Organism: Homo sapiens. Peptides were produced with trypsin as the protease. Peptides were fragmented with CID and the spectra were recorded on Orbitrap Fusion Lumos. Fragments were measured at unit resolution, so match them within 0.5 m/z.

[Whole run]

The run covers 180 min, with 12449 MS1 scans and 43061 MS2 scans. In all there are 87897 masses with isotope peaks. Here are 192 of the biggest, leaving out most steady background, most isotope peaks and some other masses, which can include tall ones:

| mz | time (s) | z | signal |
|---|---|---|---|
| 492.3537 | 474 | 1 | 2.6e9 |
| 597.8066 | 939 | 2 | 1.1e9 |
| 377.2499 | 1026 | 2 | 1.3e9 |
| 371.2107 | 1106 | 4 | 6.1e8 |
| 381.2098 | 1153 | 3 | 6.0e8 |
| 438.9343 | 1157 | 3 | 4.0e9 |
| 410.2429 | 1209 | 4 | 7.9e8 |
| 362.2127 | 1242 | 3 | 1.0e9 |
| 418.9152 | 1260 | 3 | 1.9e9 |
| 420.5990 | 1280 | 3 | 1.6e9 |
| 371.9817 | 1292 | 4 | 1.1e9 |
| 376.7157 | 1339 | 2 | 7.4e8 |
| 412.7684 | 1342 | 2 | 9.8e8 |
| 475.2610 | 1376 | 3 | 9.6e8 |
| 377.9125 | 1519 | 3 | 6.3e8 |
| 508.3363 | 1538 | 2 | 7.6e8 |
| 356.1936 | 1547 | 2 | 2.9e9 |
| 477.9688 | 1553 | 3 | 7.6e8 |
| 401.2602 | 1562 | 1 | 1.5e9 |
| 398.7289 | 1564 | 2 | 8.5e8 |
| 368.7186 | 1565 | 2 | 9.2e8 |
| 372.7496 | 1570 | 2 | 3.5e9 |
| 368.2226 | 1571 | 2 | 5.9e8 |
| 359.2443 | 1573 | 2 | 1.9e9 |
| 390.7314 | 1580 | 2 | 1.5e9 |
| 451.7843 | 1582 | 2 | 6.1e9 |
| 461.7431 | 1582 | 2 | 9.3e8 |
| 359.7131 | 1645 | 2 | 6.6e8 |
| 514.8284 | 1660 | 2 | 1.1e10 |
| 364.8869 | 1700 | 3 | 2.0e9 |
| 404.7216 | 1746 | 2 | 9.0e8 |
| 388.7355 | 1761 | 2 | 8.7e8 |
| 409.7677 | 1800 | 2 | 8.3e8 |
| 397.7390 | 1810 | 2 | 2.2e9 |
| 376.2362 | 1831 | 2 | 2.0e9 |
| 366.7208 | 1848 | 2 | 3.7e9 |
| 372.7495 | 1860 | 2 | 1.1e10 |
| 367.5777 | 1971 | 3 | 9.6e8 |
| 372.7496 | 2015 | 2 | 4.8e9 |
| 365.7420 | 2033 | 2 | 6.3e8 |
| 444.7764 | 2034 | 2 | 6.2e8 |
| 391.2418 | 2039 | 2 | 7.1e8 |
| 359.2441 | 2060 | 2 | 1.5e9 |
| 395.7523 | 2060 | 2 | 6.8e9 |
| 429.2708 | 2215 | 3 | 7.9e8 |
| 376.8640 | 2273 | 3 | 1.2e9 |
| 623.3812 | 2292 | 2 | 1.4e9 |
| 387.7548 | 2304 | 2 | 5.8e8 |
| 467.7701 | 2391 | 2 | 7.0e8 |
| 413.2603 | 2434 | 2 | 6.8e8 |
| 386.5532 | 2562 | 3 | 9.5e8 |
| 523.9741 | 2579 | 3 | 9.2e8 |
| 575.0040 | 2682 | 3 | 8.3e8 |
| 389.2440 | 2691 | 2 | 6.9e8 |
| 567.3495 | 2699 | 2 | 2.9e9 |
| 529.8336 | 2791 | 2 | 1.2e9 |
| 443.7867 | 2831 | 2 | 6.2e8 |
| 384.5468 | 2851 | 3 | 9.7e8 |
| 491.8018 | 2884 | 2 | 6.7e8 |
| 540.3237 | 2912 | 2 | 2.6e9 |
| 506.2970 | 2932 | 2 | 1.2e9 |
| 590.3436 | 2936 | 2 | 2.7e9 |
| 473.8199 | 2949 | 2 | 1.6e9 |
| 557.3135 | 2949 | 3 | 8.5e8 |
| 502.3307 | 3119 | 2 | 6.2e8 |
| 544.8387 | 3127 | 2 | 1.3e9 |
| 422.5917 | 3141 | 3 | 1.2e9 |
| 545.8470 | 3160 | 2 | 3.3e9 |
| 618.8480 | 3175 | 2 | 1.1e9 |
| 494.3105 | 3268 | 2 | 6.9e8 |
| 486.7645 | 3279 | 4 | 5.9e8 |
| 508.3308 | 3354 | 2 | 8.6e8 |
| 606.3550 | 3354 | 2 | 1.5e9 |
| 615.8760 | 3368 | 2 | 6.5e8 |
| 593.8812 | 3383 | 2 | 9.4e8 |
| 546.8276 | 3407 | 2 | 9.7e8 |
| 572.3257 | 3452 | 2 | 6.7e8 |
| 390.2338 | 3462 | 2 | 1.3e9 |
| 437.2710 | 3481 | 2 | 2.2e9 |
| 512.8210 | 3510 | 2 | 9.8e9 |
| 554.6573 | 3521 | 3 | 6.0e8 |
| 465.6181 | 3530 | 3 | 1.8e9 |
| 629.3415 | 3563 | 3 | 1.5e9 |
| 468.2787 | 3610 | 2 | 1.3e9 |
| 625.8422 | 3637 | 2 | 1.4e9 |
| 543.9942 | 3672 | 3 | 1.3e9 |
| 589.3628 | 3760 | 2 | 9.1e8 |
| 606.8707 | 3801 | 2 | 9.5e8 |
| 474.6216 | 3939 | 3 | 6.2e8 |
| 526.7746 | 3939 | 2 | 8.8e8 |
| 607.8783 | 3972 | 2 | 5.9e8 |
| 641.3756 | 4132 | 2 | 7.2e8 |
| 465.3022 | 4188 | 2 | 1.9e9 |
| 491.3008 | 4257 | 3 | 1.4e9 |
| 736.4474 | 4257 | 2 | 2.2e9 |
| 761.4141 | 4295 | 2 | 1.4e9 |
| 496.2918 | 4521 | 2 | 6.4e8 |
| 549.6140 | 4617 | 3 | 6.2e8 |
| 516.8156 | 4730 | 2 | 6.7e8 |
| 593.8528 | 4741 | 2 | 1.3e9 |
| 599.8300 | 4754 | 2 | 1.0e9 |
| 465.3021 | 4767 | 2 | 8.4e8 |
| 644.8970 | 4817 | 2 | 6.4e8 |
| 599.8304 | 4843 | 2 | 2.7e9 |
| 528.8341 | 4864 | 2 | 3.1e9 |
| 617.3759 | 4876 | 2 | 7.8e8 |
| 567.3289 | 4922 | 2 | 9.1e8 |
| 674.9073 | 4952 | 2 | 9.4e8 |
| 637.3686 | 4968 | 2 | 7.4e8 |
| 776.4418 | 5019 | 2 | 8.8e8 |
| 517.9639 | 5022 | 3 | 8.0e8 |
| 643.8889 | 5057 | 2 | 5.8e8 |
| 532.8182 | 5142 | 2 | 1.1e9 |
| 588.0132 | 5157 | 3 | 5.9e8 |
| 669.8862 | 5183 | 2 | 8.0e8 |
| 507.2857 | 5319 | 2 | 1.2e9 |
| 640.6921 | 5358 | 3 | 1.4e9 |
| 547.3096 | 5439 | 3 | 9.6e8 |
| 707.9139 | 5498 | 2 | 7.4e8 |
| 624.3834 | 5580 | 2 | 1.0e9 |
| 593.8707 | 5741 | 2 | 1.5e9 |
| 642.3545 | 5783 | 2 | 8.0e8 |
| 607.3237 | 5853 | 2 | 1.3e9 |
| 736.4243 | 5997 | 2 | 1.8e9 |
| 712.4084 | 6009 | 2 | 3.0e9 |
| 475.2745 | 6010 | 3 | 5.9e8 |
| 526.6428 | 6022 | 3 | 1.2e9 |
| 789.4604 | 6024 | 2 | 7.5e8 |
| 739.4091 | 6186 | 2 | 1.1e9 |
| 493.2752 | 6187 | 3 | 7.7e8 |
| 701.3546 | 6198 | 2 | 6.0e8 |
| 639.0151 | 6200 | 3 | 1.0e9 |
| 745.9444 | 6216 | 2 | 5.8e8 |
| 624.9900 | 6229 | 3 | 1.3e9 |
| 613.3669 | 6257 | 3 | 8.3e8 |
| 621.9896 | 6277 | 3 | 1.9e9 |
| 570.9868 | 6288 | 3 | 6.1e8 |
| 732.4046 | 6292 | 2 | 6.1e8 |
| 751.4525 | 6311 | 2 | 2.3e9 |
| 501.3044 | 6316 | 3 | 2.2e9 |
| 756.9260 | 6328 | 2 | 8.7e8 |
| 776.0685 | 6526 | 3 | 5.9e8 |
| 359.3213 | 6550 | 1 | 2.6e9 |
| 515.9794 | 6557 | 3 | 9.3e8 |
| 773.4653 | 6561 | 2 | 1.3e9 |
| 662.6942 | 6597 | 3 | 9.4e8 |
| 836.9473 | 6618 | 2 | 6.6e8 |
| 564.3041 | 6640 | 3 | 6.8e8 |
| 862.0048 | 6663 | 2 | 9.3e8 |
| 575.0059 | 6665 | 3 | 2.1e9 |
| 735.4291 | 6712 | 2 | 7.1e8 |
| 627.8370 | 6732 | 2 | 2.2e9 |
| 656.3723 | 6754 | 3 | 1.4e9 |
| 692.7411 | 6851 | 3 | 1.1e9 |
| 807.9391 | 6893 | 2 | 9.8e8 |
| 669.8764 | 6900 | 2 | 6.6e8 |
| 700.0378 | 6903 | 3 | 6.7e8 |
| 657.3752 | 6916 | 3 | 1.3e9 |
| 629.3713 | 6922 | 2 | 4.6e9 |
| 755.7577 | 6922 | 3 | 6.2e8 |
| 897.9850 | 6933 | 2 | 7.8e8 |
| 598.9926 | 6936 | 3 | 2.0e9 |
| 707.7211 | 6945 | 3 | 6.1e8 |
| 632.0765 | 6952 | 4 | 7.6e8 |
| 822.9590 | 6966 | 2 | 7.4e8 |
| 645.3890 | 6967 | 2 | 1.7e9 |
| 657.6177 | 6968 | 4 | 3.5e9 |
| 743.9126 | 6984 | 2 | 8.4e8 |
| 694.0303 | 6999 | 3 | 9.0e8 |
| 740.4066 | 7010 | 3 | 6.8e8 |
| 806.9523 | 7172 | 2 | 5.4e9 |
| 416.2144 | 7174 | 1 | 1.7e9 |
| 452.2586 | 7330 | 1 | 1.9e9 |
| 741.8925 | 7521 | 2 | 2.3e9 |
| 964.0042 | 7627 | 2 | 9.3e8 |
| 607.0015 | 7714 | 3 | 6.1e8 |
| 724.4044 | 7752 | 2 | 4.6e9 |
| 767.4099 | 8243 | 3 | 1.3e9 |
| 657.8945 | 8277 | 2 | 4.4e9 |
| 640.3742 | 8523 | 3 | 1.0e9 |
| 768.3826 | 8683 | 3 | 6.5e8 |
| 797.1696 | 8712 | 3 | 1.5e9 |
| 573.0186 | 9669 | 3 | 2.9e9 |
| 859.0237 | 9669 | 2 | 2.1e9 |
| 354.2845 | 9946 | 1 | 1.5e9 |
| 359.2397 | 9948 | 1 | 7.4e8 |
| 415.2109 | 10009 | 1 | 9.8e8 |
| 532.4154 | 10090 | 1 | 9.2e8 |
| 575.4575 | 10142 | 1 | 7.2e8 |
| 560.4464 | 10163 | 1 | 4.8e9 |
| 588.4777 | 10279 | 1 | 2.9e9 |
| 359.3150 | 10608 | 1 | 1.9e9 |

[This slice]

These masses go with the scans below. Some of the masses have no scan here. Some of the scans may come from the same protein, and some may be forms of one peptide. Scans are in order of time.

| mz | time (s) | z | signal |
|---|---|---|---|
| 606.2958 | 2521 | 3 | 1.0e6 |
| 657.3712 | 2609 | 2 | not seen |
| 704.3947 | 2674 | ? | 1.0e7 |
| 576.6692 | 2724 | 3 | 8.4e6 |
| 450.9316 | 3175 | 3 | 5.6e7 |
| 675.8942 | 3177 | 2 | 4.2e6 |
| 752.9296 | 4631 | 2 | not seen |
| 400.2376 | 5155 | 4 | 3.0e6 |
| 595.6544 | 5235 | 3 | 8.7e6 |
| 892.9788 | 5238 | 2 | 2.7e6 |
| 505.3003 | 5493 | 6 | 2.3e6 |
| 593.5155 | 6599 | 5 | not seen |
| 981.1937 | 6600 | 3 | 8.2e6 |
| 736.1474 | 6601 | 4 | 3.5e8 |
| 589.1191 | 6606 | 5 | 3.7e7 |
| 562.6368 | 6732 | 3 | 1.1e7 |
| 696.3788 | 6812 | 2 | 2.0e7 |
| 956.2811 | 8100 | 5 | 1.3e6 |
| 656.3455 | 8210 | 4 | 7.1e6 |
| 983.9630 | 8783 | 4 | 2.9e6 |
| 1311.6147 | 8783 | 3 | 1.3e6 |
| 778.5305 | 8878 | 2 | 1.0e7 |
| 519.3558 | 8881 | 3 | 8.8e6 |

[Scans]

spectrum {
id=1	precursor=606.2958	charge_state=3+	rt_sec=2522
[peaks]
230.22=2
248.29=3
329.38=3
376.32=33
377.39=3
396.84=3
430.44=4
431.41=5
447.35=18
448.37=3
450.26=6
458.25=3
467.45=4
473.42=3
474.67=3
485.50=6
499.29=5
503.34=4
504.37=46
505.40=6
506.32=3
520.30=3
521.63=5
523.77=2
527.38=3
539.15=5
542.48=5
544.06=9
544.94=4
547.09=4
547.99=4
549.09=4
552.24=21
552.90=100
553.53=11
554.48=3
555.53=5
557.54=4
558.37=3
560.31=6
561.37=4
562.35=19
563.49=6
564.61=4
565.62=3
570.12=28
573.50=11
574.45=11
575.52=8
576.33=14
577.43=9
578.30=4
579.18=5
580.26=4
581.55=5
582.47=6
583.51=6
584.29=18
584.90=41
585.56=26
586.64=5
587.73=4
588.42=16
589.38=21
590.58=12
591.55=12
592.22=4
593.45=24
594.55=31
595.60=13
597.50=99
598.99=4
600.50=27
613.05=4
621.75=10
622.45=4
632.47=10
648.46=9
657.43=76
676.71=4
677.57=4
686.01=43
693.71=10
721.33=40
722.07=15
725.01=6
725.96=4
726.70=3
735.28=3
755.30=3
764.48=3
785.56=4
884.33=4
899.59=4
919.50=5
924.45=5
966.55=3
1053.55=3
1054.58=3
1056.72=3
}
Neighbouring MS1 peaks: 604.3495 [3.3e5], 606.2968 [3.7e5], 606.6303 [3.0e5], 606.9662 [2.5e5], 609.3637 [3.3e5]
Assigned peaks: 329.38 b1, 376.32 y1, 377.39 y1 M+1, 447.35 y2, 448.37 y2 M+1, 504.37 y3, 505.40 y3 M+1, 584.29 b8-H2O^2+, 593.45 b8^2+, 600.50 parent-H2O^3+, 621.75 b9^2+, 632.47 y5, 648.46 b10-H2O^2+, 657.43 b10^2+, 686.01 b11^2+, 721.33 b12^2+, 764.48 b5, 924.45 b6, 1053.55 y8
Candidate peptides:
1. [+229.1629]-VTSC[+57.0215]SC[+57.0215]TC[+57.0215]GAGAK[+229.1629], firm
Protein: Zinc finger SWIM domain-containing protein 8 (ZSWIM8, A7E2V4)

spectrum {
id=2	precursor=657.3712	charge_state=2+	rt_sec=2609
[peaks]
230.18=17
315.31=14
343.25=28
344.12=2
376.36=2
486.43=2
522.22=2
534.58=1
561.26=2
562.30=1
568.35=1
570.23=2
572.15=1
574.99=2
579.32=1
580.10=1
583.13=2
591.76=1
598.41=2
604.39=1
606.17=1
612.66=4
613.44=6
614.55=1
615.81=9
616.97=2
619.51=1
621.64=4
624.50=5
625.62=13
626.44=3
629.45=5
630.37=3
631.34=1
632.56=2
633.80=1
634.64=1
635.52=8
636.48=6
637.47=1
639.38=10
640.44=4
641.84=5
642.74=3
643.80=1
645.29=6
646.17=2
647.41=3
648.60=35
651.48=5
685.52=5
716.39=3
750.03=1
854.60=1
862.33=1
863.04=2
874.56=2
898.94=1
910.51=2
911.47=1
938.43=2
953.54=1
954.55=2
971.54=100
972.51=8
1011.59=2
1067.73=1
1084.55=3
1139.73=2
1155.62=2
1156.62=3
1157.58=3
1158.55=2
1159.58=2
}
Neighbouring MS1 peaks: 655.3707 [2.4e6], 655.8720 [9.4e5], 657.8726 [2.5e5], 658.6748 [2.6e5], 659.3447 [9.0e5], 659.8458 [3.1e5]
Assigned peaks: 315.31 a1 or y5^2+, 343.25 b1, 629.45 y5, 630.37 y5 M+1, 648.60 parent-H2O^2+, 685.52 b5, 716.39 y6, 971.54 y9, 972.51 y9 M+1, 1139.73 b9
Candidate peptides:
1. [+229.1629]-IPSASPQTQR, firm
Protein: Mitogen-activated protein kinase kinase kinase 1 (MAP3K1, Q13233)

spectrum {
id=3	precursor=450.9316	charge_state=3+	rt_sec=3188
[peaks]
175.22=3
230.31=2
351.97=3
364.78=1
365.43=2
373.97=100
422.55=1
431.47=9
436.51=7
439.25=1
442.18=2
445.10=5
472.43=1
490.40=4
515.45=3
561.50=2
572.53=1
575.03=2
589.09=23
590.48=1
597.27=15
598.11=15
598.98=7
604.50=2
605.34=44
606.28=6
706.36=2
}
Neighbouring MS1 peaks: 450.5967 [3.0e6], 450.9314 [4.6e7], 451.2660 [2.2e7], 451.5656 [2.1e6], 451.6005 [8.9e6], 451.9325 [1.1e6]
Assigned peaks: 175.22 y1, 373.97 y4^2+, 431.47 y5^2+, 445.10 parent-H2O^3+, 490.40 b2, 515.45 y2-NH3, 589.09 b6^2+, 605.34 b3, 606.28 b3 M+1, 706.36 b4
Candidate peptides:
1. [+229.1629]-MEDTLK[+229.1629]R, firm
Protein: Glycine--tRNA ligase (GARS1, P41250)

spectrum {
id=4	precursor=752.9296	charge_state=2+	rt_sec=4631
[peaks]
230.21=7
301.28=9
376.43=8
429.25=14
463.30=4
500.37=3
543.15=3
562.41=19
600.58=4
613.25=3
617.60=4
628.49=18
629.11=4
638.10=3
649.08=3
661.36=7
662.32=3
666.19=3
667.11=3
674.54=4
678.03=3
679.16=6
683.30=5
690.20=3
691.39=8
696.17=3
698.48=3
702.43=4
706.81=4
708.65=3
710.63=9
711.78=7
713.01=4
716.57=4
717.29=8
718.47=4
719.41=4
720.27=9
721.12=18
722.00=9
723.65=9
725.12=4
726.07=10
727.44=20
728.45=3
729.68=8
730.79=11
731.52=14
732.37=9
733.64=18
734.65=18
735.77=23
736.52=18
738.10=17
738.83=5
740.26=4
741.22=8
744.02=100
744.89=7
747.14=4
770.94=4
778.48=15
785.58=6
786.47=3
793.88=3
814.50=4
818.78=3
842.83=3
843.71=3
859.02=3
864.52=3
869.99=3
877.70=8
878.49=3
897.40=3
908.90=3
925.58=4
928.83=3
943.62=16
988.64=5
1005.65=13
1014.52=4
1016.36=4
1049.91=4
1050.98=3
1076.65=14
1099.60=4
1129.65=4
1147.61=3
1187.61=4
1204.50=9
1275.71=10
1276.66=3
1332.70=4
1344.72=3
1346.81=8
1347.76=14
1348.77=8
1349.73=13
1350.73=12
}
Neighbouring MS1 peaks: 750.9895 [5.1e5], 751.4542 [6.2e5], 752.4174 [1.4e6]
Assigned peaks: 301.28 b1, 376.43 y1, 429.25 b2, 500.37 b3, 562.41 y2, 628.49 b4, 691.39 y3, 727.44 b5, 728.45 b5 M+1, 744.02 parent-H2O^2+, 778.48 y4, 814.50 b6, 877.70 y5, 925.58 b7-H2O, 943.62 b7, 988.64 y6-NH3, 1005.65 y6, 1076.65 y7, 1129.65 b8
Candidate peptides:
1. [+229.1629]-AQAQVSEWK[+229.1629], firm
Protein: KICSTOR subunit 2 (KICS2, Q96MD2)

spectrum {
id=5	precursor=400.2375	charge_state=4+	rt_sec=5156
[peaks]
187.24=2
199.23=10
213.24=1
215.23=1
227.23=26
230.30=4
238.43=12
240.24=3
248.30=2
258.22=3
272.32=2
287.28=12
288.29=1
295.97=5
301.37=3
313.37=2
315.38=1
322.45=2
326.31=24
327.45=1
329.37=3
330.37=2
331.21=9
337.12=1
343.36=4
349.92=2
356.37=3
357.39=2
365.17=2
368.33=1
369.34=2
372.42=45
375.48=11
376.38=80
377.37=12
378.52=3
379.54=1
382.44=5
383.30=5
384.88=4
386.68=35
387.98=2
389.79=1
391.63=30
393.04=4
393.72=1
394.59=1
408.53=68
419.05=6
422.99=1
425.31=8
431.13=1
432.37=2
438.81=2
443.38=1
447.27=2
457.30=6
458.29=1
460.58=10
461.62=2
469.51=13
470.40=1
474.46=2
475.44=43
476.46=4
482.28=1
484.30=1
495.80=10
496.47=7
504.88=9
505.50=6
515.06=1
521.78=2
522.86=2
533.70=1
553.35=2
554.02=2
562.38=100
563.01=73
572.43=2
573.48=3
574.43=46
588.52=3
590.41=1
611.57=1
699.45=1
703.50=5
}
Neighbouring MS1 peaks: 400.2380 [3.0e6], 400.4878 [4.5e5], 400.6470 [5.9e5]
Assigned peaks: 238.43 y2^2+, 287.28 b1, 331.21 y4^2+, 376.38 y1, 377.37 y1 M+1, 460.58 b7-H2O^2+, 469.51 b7^2+, 475.44 y2, 476.46 y2 M+1, 495.80 b8-H2O^2+, 504.88 b8^2+, 562.38 b9^2+
Candidate peptides:
1. [+229.1629]-GHLDALTADVK[+229.1629], good
Protein: Nuclear pore complex protein Nup107 (NUP107, P57740)

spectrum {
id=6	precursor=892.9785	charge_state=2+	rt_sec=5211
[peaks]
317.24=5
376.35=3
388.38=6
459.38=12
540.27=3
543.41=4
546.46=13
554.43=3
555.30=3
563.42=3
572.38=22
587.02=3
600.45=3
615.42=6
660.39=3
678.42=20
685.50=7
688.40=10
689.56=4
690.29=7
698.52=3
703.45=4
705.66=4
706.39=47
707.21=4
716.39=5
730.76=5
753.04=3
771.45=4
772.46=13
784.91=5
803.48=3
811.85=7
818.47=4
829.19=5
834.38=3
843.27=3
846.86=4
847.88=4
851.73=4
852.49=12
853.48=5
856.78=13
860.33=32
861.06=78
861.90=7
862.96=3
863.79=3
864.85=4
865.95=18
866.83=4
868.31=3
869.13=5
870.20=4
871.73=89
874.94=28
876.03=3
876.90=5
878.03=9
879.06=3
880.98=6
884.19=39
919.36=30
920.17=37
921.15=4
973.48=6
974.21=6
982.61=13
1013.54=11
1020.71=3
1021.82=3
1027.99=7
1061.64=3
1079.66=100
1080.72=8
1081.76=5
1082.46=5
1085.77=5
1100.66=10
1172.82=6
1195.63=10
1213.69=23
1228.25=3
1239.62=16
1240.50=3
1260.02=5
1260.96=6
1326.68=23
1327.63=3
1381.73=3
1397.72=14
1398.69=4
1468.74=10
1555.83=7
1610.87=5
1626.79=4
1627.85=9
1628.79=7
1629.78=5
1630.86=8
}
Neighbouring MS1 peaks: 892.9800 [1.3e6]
Assigned peaks: 317.24 b1, 388.38 b2, 459.38 b3, 546.46 b4, 554.43 y6-H2O, 555.30 y6-NH3, 572.38 y6, 678.42 a5, 685.50 y7, 688.40 b5-H2O, 689.56 b5-H2O M+1, 706.39 b5, 707.21 b5 M+1, 772.46 y8, 803.48 b6, 884.19 parent-H2O^2+, 982.61 y10, 1013.54 b8, 1061.64 y11-H2O, 1079.66 y11, 1080.72 y11 M+1, 1100.66 b9, 1195.63 b10-H2O, 1213.69 b10, 1239.62 y12, 1240.50 y12 M+1, 1326.68 y13, 1327.63 y13 M+1, 1381.73 b12, 1397.72 y14, 1398.69 y14 M+1, 1468.74 y15, 1610.87 b15
Candidate peptides:
1. [+229.1629]-SAASC[+57.0215]PPISLPAAASR, firm
Protein: Glycine--tRNA ligase (GARS1, P41250)

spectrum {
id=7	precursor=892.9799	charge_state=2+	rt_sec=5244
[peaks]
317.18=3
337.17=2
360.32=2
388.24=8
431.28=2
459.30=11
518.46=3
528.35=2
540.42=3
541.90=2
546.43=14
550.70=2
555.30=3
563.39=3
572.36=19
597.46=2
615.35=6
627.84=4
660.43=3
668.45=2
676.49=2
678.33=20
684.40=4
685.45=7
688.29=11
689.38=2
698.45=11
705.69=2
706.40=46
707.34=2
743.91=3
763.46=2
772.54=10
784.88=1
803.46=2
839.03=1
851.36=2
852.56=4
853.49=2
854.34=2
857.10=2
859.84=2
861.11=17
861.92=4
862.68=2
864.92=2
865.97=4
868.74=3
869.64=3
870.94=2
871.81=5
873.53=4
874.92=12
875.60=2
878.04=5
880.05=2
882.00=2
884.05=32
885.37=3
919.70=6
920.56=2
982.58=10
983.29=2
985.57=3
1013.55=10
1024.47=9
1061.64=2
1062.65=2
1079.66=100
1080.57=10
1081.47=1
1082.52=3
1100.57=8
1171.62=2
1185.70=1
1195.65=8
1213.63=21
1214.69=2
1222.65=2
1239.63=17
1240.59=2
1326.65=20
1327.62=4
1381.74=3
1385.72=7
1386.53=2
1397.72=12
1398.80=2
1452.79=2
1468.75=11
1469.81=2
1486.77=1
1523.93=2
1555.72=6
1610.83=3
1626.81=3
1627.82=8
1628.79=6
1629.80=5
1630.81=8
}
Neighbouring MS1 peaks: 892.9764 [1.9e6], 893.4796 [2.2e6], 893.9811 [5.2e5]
Same precursor as scan 6. Shared peaks include that scan's y7, y8, y10, y11, y12, y13, y14 and y15.
Assigned peaks: 317.18 b1, 388.24 b2, 459.30 b3, 518.46 a4, 528.35 b4-H2O, 540.42 y11^2+, 546.43 b4, 555.30 y6-NH3, 572.36 y6, 678.33 a5, 685.45 y7, 688.29 b5-H2O, 689.38 b5-H2O M+1, 706.40 b5, 707.34 b5 M+1, 772.54 y8, 803.46 b6, 884.05 parent-H2O^2+, 982.58 y10, 985.57 a8, 1013.55 b8, 1061.64 y11-H2O, 1079.66 y11, 1080.57 y11 M+1, 1082.52 b9-H2O, 1100.57 b9, 1195.65 b10-H2O, 1213.63 b10, 1214.69 b10 M+1, 1239.63 y12, 1240.59 y12 M+1, 1326.65 y13, 1327.62 y13 M+1, 1381.74 b12, 1397.72 y14, 1398.80 y14 M+1, 1452.79 b13, 1468.75 y15, 1469.81 y15 M+1, 1523.93 b14, 1610.83 b15
Candidate peptides:
1. [+229.1629]-SAASC[+57.0215]PPISLPAAASR, firm
Protein: Glycine--tRNA ligase (GARS1, P41250)

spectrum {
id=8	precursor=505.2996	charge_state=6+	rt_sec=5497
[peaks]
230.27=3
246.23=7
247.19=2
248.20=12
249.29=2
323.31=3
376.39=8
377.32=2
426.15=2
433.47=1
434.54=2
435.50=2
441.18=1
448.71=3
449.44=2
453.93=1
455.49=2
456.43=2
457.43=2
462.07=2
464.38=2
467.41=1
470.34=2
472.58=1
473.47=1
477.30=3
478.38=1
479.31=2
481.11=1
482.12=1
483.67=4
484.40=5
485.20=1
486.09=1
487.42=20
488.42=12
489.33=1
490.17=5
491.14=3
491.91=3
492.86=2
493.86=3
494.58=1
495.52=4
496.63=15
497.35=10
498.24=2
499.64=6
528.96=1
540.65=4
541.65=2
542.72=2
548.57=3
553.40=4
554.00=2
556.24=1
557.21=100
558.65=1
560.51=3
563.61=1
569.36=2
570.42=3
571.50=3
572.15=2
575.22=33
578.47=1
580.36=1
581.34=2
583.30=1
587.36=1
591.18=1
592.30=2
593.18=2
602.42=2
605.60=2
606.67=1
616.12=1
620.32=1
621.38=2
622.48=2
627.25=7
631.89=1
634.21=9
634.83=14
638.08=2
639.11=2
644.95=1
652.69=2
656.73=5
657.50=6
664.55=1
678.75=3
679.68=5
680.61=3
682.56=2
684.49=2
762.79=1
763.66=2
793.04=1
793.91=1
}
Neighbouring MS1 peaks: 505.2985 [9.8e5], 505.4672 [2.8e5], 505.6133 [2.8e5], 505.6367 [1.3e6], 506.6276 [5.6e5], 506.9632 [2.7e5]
Assigned peaks: no assignments
Candidate peptides: no peptide assigned

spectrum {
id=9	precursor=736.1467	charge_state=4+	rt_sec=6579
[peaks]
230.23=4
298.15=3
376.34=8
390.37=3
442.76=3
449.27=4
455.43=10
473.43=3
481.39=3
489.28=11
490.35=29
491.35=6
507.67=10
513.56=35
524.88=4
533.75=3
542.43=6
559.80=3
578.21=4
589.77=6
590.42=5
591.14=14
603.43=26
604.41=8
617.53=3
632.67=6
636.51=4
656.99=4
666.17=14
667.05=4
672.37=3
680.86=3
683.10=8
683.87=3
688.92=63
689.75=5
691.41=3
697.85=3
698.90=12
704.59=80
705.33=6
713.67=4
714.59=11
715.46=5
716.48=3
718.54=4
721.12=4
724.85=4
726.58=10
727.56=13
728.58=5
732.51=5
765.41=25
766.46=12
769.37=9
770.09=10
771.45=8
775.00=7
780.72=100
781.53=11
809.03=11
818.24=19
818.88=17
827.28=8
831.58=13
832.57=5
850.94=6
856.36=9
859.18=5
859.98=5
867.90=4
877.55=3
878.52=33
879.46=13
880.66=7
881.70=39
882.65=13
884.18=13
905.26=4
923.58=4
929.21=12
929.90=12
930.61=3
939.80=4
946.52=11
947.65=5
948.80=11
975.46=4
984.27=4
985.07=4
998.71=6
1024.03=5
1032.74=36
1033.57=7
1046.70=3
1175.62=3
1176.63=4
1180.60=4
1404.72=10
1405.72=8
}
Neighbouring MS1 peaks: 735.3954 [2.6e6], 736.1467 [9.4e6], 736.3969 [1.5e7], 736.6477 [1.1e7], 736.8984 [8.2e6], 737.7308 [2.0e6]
Assigned peaks: 376.34 y1, 390.37 b1, 489.28 b2, 490.35 y2, 491.35 y2 M+1, 513.56 y9^3+, 591.14 y8^2+, 603.43 y3, 604.41 y3 M+1, 666.17 b13^3+, 688.92 y14^3+, 704.59 b14^3+, 726.58 y15^3+, 732.51 y4, 765.41 b4, 766.46 b4 M+1, 769.37 y9^2+ or y16^3+, 780.72 b16^3+, 818.24 y10-H2O^2+ or b17^3+, 827.28 y10^2+, 831.58 y5, 832.57 y5 M+1, 856.36 b18^3+, 878.52 b5, 879.46 b5 M+1, 881.70 b11^2+, 884.18 y11^2+, 929.90 b12^2+, 946.52 y6, 947.65 y6 M+1, 948.80 y12^2+, 975.46 b6, 984.27 y13^2+, 998.71 b13^2+, 1032.74 y14^2+, 1046.70 b7, 1175.62 b8, 1180.60 y8, 1404.72 b10, 1405.72 b10 M+1
Candidate peptides:
1. [+229.1629]-C[+57.0215]VFELPAENDK[+229.1629]PHDVEINK[+229.1629], firm
Protein: Vesicle-associated membrane protein-associated protein B/C (VAPB, O95292)

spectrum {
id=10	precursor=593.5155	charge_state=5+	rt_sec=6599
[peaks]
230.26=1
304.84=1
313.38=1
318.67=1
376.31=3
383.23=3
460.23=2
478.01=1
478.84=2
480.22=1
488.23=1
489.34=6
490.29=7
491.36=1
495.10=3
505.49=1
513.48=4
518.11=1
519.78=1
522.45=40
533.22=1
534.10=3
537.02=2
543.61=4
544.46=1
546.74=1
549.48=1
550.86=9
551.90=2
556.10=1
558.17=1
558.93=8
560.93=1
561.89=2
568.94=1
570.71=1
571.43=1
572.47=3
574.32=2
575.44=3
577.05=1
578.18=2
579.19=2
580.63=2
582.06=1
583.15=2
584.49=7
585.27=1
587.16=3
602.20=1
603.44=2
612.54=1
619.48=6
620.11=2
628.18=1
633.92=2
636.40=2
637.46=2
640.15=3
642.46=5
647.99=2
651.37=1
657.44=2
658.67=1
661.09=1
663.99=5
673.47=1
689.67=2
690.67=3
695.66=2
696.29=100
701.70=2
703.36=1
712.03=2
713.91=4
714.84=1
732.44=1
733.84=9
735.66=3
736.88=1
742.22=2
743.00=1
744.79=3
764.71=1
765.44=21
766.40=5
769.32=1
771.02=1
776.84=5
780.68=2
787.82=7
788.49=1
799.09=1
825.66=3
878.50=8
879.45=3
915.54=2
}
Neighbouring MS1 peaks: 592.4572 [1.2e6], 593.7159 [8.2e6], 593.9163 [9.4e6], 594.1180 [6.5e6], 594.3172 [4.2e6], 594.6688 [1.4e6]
Assigned peaks: no assignments
Candidate peptides: unknown

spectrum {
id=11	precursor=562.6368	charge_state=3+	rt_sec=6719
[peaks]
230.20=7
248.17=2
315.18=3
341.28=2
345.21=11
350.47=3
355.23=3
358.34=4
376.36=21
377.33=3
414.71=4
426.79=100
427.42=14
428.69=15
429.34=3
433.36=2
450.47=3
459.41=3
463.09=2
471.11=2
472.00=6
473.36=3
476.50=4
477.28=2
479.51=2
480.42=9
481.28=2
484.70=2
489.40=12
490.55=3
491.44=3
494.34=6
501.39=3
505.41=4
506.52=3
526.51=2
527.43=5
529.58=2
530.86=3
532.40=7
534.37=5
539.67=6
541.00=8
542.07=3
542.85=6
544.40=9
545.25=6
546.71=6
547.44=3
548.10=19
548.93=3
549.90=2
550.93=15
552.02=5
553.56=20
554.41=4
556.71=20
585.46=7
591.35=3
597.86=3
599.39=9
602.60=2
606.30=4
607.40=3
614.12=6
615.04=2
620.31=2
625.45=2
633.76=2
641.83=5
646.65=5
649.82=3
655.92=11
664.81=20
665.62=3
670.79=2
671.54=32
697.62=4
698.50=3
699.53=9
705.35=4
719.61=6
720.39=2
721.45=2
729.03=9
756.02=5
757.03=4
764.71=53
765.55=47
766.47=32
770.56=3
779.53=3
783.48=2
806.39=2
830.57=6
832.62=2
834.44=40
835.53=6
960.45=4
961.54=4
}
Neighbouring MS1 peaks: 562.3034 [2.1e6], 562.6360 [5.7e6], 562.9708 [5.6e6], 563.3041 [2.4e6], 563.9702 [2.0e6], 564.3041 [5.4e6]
Assigned peaks: 345.21 b1, 376.36 y1, 377.33 y1 M+1, 428.69 b5^2+, 489.40 y2, 490.55 y2 M+1, 556.71 parent-H2O^3+, 599.39 b8^2+, 606.30 b3, 655.92 b9^2+, 671.54 y9^2+, 699.53 y4, 705.35 b4, 830.57 y5
Candidate peptides:
1. [+229.1629]-DC[+57.0215]TVEMPILK[+229.1629] and a sodium ion in place of a proton (+21.982 Da), position not fixed by the fragments, good
Protein: C-terminal-binding protein 1 (CTBP1, Q13363) (or a close relative)

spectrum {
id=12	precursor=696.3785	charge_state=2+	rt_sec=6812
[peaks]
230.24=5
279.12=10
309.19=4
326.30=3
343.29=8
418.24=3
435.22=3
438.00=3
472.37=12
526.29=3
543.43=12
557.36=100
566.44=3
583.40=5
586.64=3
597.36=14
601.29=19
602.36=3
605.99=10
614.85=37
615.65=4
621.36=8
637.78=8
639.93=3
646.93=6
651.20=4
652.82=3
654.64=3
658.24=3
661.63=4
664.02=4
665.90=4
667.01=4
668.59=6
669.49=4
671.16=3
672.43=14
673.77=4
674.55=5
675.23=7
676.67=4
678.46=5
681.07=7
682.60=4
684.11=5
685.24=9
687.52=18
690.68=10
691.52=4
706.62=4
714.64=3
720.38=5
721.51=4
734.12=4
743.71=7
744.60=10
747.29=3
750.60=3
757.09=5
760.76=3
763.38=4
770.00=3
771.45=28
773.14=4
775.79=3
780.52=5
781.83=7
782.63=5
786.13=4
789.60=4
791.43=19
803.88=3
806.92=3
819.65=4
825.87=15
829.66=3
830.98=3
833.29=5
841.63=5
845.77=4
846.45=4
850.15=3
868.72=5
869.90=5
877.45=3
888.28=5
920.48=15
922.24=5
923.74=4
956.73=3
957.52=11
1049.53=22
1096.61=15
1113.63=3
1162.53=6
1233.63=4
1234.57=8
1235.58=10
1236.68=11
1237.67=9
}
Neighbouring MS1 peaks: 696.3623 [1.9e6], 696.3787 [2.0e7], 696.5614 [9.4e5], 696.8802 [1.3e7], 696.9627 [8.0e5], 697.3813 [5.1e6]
Assigned peaks: 279.12 y2, 343.29 b1, 418.24 y3-NH3, 435.22 y3, 472.37 b2, 557.36 b7^2+, 583.40 b3-H2O, 601.29 b3, 602.36 b3 M+1, 605.99 b8^2+, 621.36 y4, 672.43 b4, 687.52 parent-H2O^2+, 720.38 y5, 771.45 b5, 791.43 y6, 920.48 y7, 957.52 b6, 1049.53 y8, 1096.61 b7-NH3, 1113.63 b7
Candidate peptides:
1. [+229.1629]-LEEAVWRPY, firm
Protein: Runt-related transcription factor 1 (RUNX1, Q01196)

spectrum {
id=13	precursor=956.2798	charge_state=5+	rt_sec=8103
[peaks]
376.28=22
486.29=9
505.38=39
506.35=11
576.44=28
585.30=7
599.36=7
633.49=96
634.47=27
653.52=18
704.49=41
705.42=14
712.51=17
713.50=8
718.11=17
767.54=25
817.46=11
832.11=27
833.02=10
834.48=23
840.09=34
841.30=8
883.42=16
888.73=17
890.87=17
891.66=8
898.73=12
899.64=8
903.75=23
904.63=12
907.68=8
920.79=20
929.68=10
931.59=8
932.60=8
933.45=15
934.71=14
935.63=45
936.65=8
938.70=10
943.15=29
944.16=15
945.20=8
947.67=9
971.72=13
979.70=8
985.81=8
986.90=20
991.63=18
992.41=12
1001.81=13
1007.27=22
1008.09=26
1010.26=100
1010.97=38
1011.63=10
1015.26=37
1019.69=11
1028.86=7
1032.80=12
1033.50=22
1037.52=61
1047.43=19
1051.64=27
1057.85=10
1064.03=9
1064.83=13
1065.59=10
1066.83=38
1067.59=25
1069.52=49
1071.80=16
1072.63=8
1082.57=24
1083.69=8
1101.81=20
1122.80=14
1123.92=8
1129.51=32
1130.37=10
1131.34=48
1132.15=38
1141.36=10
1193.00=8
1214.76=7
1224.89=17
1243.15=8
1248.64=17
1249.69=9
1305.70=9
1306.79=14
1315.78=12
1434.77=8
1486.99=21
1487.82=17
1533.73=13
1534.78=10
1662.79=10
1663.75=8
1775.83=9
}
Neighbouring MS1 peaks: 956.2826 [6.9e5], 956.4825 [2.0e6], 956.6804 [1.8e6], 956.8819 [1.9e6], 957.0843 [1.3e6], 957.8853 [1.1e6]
Assigned peaks: 376.28 y1, 505.38 y2, 506.35 y2 M+1, 576.44 y3, 585.30 b5-H2O, 633.49 y4, 634.47 y4 M+1, 653.52 b9^2+, 704.49 y5, 705.42 y5 M+1, 718.11 b10^2+, 767.54 b11^2+, 817.46 y6 or b7, 832.11 b12^2+, 840.09 y21^3+, 888.73 b13^2+, 903.75 y17^2+, 920.79 y23^3+, 931.59 b8-NH3, 1010.26 b15^2+, 1066.83 b16^2+, 1082.57 y27^3+, 1129.51 b25^3+, 1131.34 b17^2+, 1224.89 b29^3+, 1248.64 b30^3+, 1305.70 b9, 1434.77 b10, 1486.99 b21^2+, 1533.73 b11, 1534.78 b11 M+1, 1662.79 b12, 1663.75 b12 M+1, 1775.83 b13
Candidate peptides:
1. [+42.0106]-SQDTEVDMK[+229.1629]EVELNELEPEK[+229.1629]QPMNAASGAAMSLAGAEK[+229.1629], firm
Protein: Amino acid transporter heavy chain SLC3A2 (SLC3A2, P08195)

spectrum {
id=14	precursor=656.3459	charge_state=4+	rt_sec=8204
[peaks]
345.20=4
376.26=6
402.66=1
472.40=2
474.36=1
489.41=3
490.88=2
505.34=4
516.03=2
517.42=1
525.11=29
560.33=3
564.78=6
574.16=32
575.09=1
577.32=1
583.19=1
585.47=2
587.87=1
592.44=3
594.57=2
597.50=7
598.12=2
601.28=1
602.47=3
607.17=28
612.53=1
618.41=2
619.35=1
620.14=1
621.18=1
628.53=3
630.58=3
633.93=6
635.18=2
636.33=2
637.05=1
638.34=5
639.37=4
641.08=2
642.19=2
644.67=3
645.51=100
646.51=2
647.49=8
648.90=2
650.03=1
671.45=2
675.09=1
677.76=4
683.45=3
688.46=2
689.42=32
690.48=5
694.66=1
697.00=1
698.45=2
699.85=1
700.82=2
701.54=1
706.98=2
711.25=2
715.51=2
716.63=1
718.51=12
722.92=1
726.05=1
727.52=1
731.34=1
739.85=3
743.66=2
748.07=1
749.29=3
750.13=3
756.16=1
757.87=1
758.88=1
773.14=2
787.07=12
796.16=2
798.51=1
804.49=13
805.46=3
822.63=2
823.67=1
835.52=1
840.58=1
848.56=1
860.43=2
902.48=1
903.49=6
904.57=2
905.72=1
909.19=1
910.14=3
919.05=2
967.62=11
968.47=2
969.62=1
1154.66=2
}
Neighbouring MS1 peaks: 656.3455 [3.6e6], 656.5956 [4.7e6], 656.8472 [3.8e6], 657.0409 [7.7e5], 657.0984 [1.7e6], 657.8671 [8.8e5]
Assigned peaks: 345.20 y4^2+, 376.26 y1, 505.34 y2, 525.11 b11^3+, 574.16 b12^3+, 592.44 y3, 607.17 b13^3+, 645.51 b14^3+ or b9-NH3^2+, 689.42 y4, 690.48 y4 M+1, 718.51 b10^2+, 787.07 b11^2+, 804.49 y5, 805.46 y5 M+1, 903.49 y6, 904.57 y6 M+1, 910.14 b13^2+, 967.62 b14^2+
Candidate peptides:
1. [+229.1629]-VREFTMAEIEHFVDPSEK[+229.1629], firm
Protein: Glycine--tRNA ligase (GARS1, P41250)

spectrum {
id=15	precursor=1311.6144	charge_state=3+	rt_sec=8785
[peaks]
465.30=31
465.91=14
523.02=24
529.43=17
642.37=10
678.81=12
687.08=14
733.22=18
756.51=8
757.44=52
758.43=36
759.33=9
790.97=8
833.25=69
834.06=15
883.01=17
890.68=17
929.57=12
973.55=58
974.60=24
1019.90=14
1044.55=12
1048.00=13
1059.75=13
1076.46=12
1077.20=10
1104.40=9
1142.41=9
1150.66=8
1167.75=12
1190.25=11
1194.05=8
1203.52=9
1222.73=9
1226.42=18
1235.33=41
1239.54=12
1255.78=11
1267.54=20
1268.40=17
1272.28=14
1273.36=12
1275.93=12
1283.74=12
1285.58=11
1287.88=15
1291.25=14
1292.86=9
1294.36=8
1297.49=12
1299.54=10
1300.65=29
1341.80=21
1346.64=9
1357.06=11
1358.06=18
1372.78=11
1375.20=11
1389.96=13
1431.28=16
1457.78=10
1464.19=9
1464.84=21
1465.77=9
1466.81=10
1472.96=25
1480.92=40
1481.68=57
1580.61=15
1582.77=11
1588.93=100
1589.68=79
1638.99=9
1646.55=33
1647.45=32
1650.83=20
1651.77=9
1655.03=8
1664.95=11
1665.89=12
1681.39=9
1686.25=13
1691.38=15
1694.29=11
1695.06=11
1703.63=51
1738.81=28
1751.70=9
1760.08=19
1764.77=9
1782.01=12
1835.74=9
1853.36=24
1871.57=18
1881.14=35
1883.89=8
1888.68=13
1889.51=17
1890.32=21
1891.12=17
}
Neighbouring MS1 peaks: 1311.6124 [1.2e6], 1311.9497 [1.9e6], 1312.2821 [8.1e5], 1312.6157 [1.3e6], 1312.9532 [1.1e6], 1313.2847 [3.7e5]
Assigned peaks: 465.30 y6^2+, 523.02 y7^2+, 529.43 b2, 642.37 b3, 687.08 y10^2+, 757.44 b4, 833.25 y12^2+, 890.68 y13^2+, 929.57 y6, 973.55 b6, 974.60 b6 M+1, 1044.55 y7, 1059.75 y24^3+, 1076.46 y16^2+, 1235.33 y18^2+, 1255.78 y9-H2O, 1272.28 b18-H2O^2+, 1299.54 y19^2+, 1372.78 y10, 1464.84 b10, 1465.77 b10 M+1, 1480.92 y22^2+, 1588.93 y24^2+, 1646.55 y25^2+, 1650.83 b11, 1651.77 b11 M+1, 1664.95 y12, 1665.89 y12 M+1, 1681.39 b23^2+, 1764.77 b12-NH3, 1782.01 b12
Candidate peptides:
1. [+229.1629]-WILDTDTFNEWMNEEDYEVNDDK[+229.1629]NPVSR, firm
Protein: SWI/SNF complex subunit SMARCC2 (SMARCC2, Q8TAQ2)

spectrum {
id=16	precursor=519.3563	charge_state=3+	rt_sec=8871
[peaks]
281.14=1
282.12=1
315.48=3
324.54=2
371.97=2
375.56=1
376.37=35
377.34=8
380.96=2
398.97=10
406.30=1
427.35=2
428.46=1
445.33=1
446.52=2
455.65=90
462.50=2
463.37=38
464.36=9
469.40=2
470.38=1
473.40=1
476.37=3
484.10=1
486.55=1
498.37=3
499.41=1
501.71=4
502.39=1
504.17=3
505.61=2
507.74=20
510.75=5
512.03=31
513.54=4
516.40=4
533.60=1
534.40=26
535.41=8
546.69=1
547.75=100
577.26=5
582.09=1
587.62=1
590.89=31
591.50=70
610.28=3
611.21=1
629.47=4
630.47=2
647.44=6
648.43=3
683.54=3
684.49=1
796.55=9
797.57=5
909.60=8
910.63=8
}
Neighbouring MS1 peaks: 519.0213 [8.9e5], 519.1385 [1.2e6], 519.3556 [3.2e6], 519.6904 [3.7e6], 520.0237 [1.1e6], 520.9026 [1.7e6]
Assigned peaks: 376.37 y1, 377.34 y1 M+1, 380.96 y5^2+, 398.97 b6^2+, 455.65 b7^2+, 463.37 y2, 464.36 y2 M+1, 512.03 b8^2+, 516.40 y3-H2O, 534.40 y3, 535.41 y3 M+1, 547.75 b9^2+, 590.89 b10^2+, 629.47 y4-H2O, 647.44 y4, 648.43 y4 M+1, 683.54 b5, 684.49 b5 M+1, 796.55 b6, 797.57 b6 M+1, 909.60 b7
Candidate peptides:
1. [+229.1629]-IVLGAILLASK[+229.1629], firm
Protein: Cyclin-Y-like protein 1 (CCNYL1, Q8N7R7) (or a close relative)

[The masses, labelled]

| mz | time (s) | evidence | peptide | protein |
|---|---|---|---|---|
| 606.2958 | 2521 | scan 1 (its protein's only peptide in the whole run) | [+229.1629]-VTSC[+57.0215]SC[+57.0215]TC[+57.0215]GAGAK[+229.1629] | ZSWIM8 (rests on one peptide) |
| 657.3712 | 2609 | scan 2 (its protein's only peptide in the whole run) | [+229.1629]-IPSASPQTQR | MAP3K1 (rests on one peptide) |
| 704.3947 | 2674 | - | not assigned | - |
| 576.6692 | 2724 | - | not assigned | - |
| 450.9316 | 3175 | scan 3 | [+229.1629]-MEDTLK[+229.1629]R | GARS1 |
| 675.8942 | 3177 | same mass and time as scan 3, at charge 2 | [+229.1629]-MEDTLK[+229.1629]R | GARS1 |
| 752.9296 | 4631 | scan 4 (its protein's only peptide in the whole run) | [+229.1629]-AQAQVSEWK[+229.1629] | KICS2 (rests on one peptide) |
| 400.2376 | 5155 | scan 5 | [+229.1629]-GHLDALTADVK[+229.1629] | NUP107 |
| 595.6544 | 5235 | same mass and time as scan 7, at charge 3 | [+229.1629]-SAASC[+57.0215]PPISLPAAASR | GARS1 |
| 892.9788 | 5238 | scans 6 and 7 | [+229.1629]-SAASC[+57.0215]PPISLPAAASR | GARS1 |
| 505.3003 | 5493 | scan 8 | not assigned | - |
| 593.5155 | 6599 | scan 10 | not assigned | - |
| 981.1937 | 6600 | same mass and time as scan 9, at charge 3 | [+229.1629]-C[+57.0215]VFELPAENDK[+229.1629]PHDVEINK[+229.1629] | VAPB |
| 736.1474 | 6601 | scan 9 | [+229.1629]-C[+57.0215]VFELPAENDK[+229.1629]PHDVEINK[+229.1629] | VAPB |
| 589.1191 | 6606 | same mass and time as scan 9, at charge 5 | [+229.1629]-C[+57.0215]VFELPAENDK[+229.1629]PHDVEINK[+229.1629] | VAPB |
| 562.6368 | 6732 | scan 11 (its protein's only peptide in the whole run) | [+229.1629]-DC[+57.0215]TVEMPILK[+229.1629] with a sodium ion in place of a proton (+21.982 Da); the site is not settled | CTBP1 (or a close relative) (rests on one peptide) |
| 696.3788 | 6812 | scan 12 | [+229.1629]-LEEAVWRPY | RUNX1 |
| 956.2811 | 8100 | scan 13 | [+42.0106]-SQDTEVDMK[+229.1629]EVELNELEPEK[+229.1629]QPMNAASGAAMSLAGAEK[+229.1629] | SLC3A2 |
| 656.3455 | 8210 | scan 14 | [+229.1629]-VREFTMAEIEHFVDPSEK[+229.1629] | GARS1 |
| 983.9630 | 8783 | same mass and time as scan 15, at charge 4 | [+229.1629]-WILDTDTFNEWMNEEDYEVNDDK[+229.1629]NPVSR | SMARCC2 |
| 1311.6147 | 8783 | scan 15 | [+229.1629]-WILDTDTFNEWMNEEDYEVNDDK[+229.1629]NPVSR | SMARCC2 |
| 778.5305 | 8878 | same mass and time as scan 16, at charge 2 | [+229.1629]-IVLGAILLASK[+229.1629] | CCNYL1 (or a close relative) |
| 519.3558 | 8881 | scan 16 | [+229.1629]-IVLGAILLASK[+229.1629] | CCNYL1 (or a close relative) |

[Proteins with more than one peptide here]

- Scans 3, 6, 7 and 14: 3 peptides of Glycine--tRNA ligase (GARS1, P41250). These scans cover residues 37-52, 124-130 and 343-360 of its 739 residues.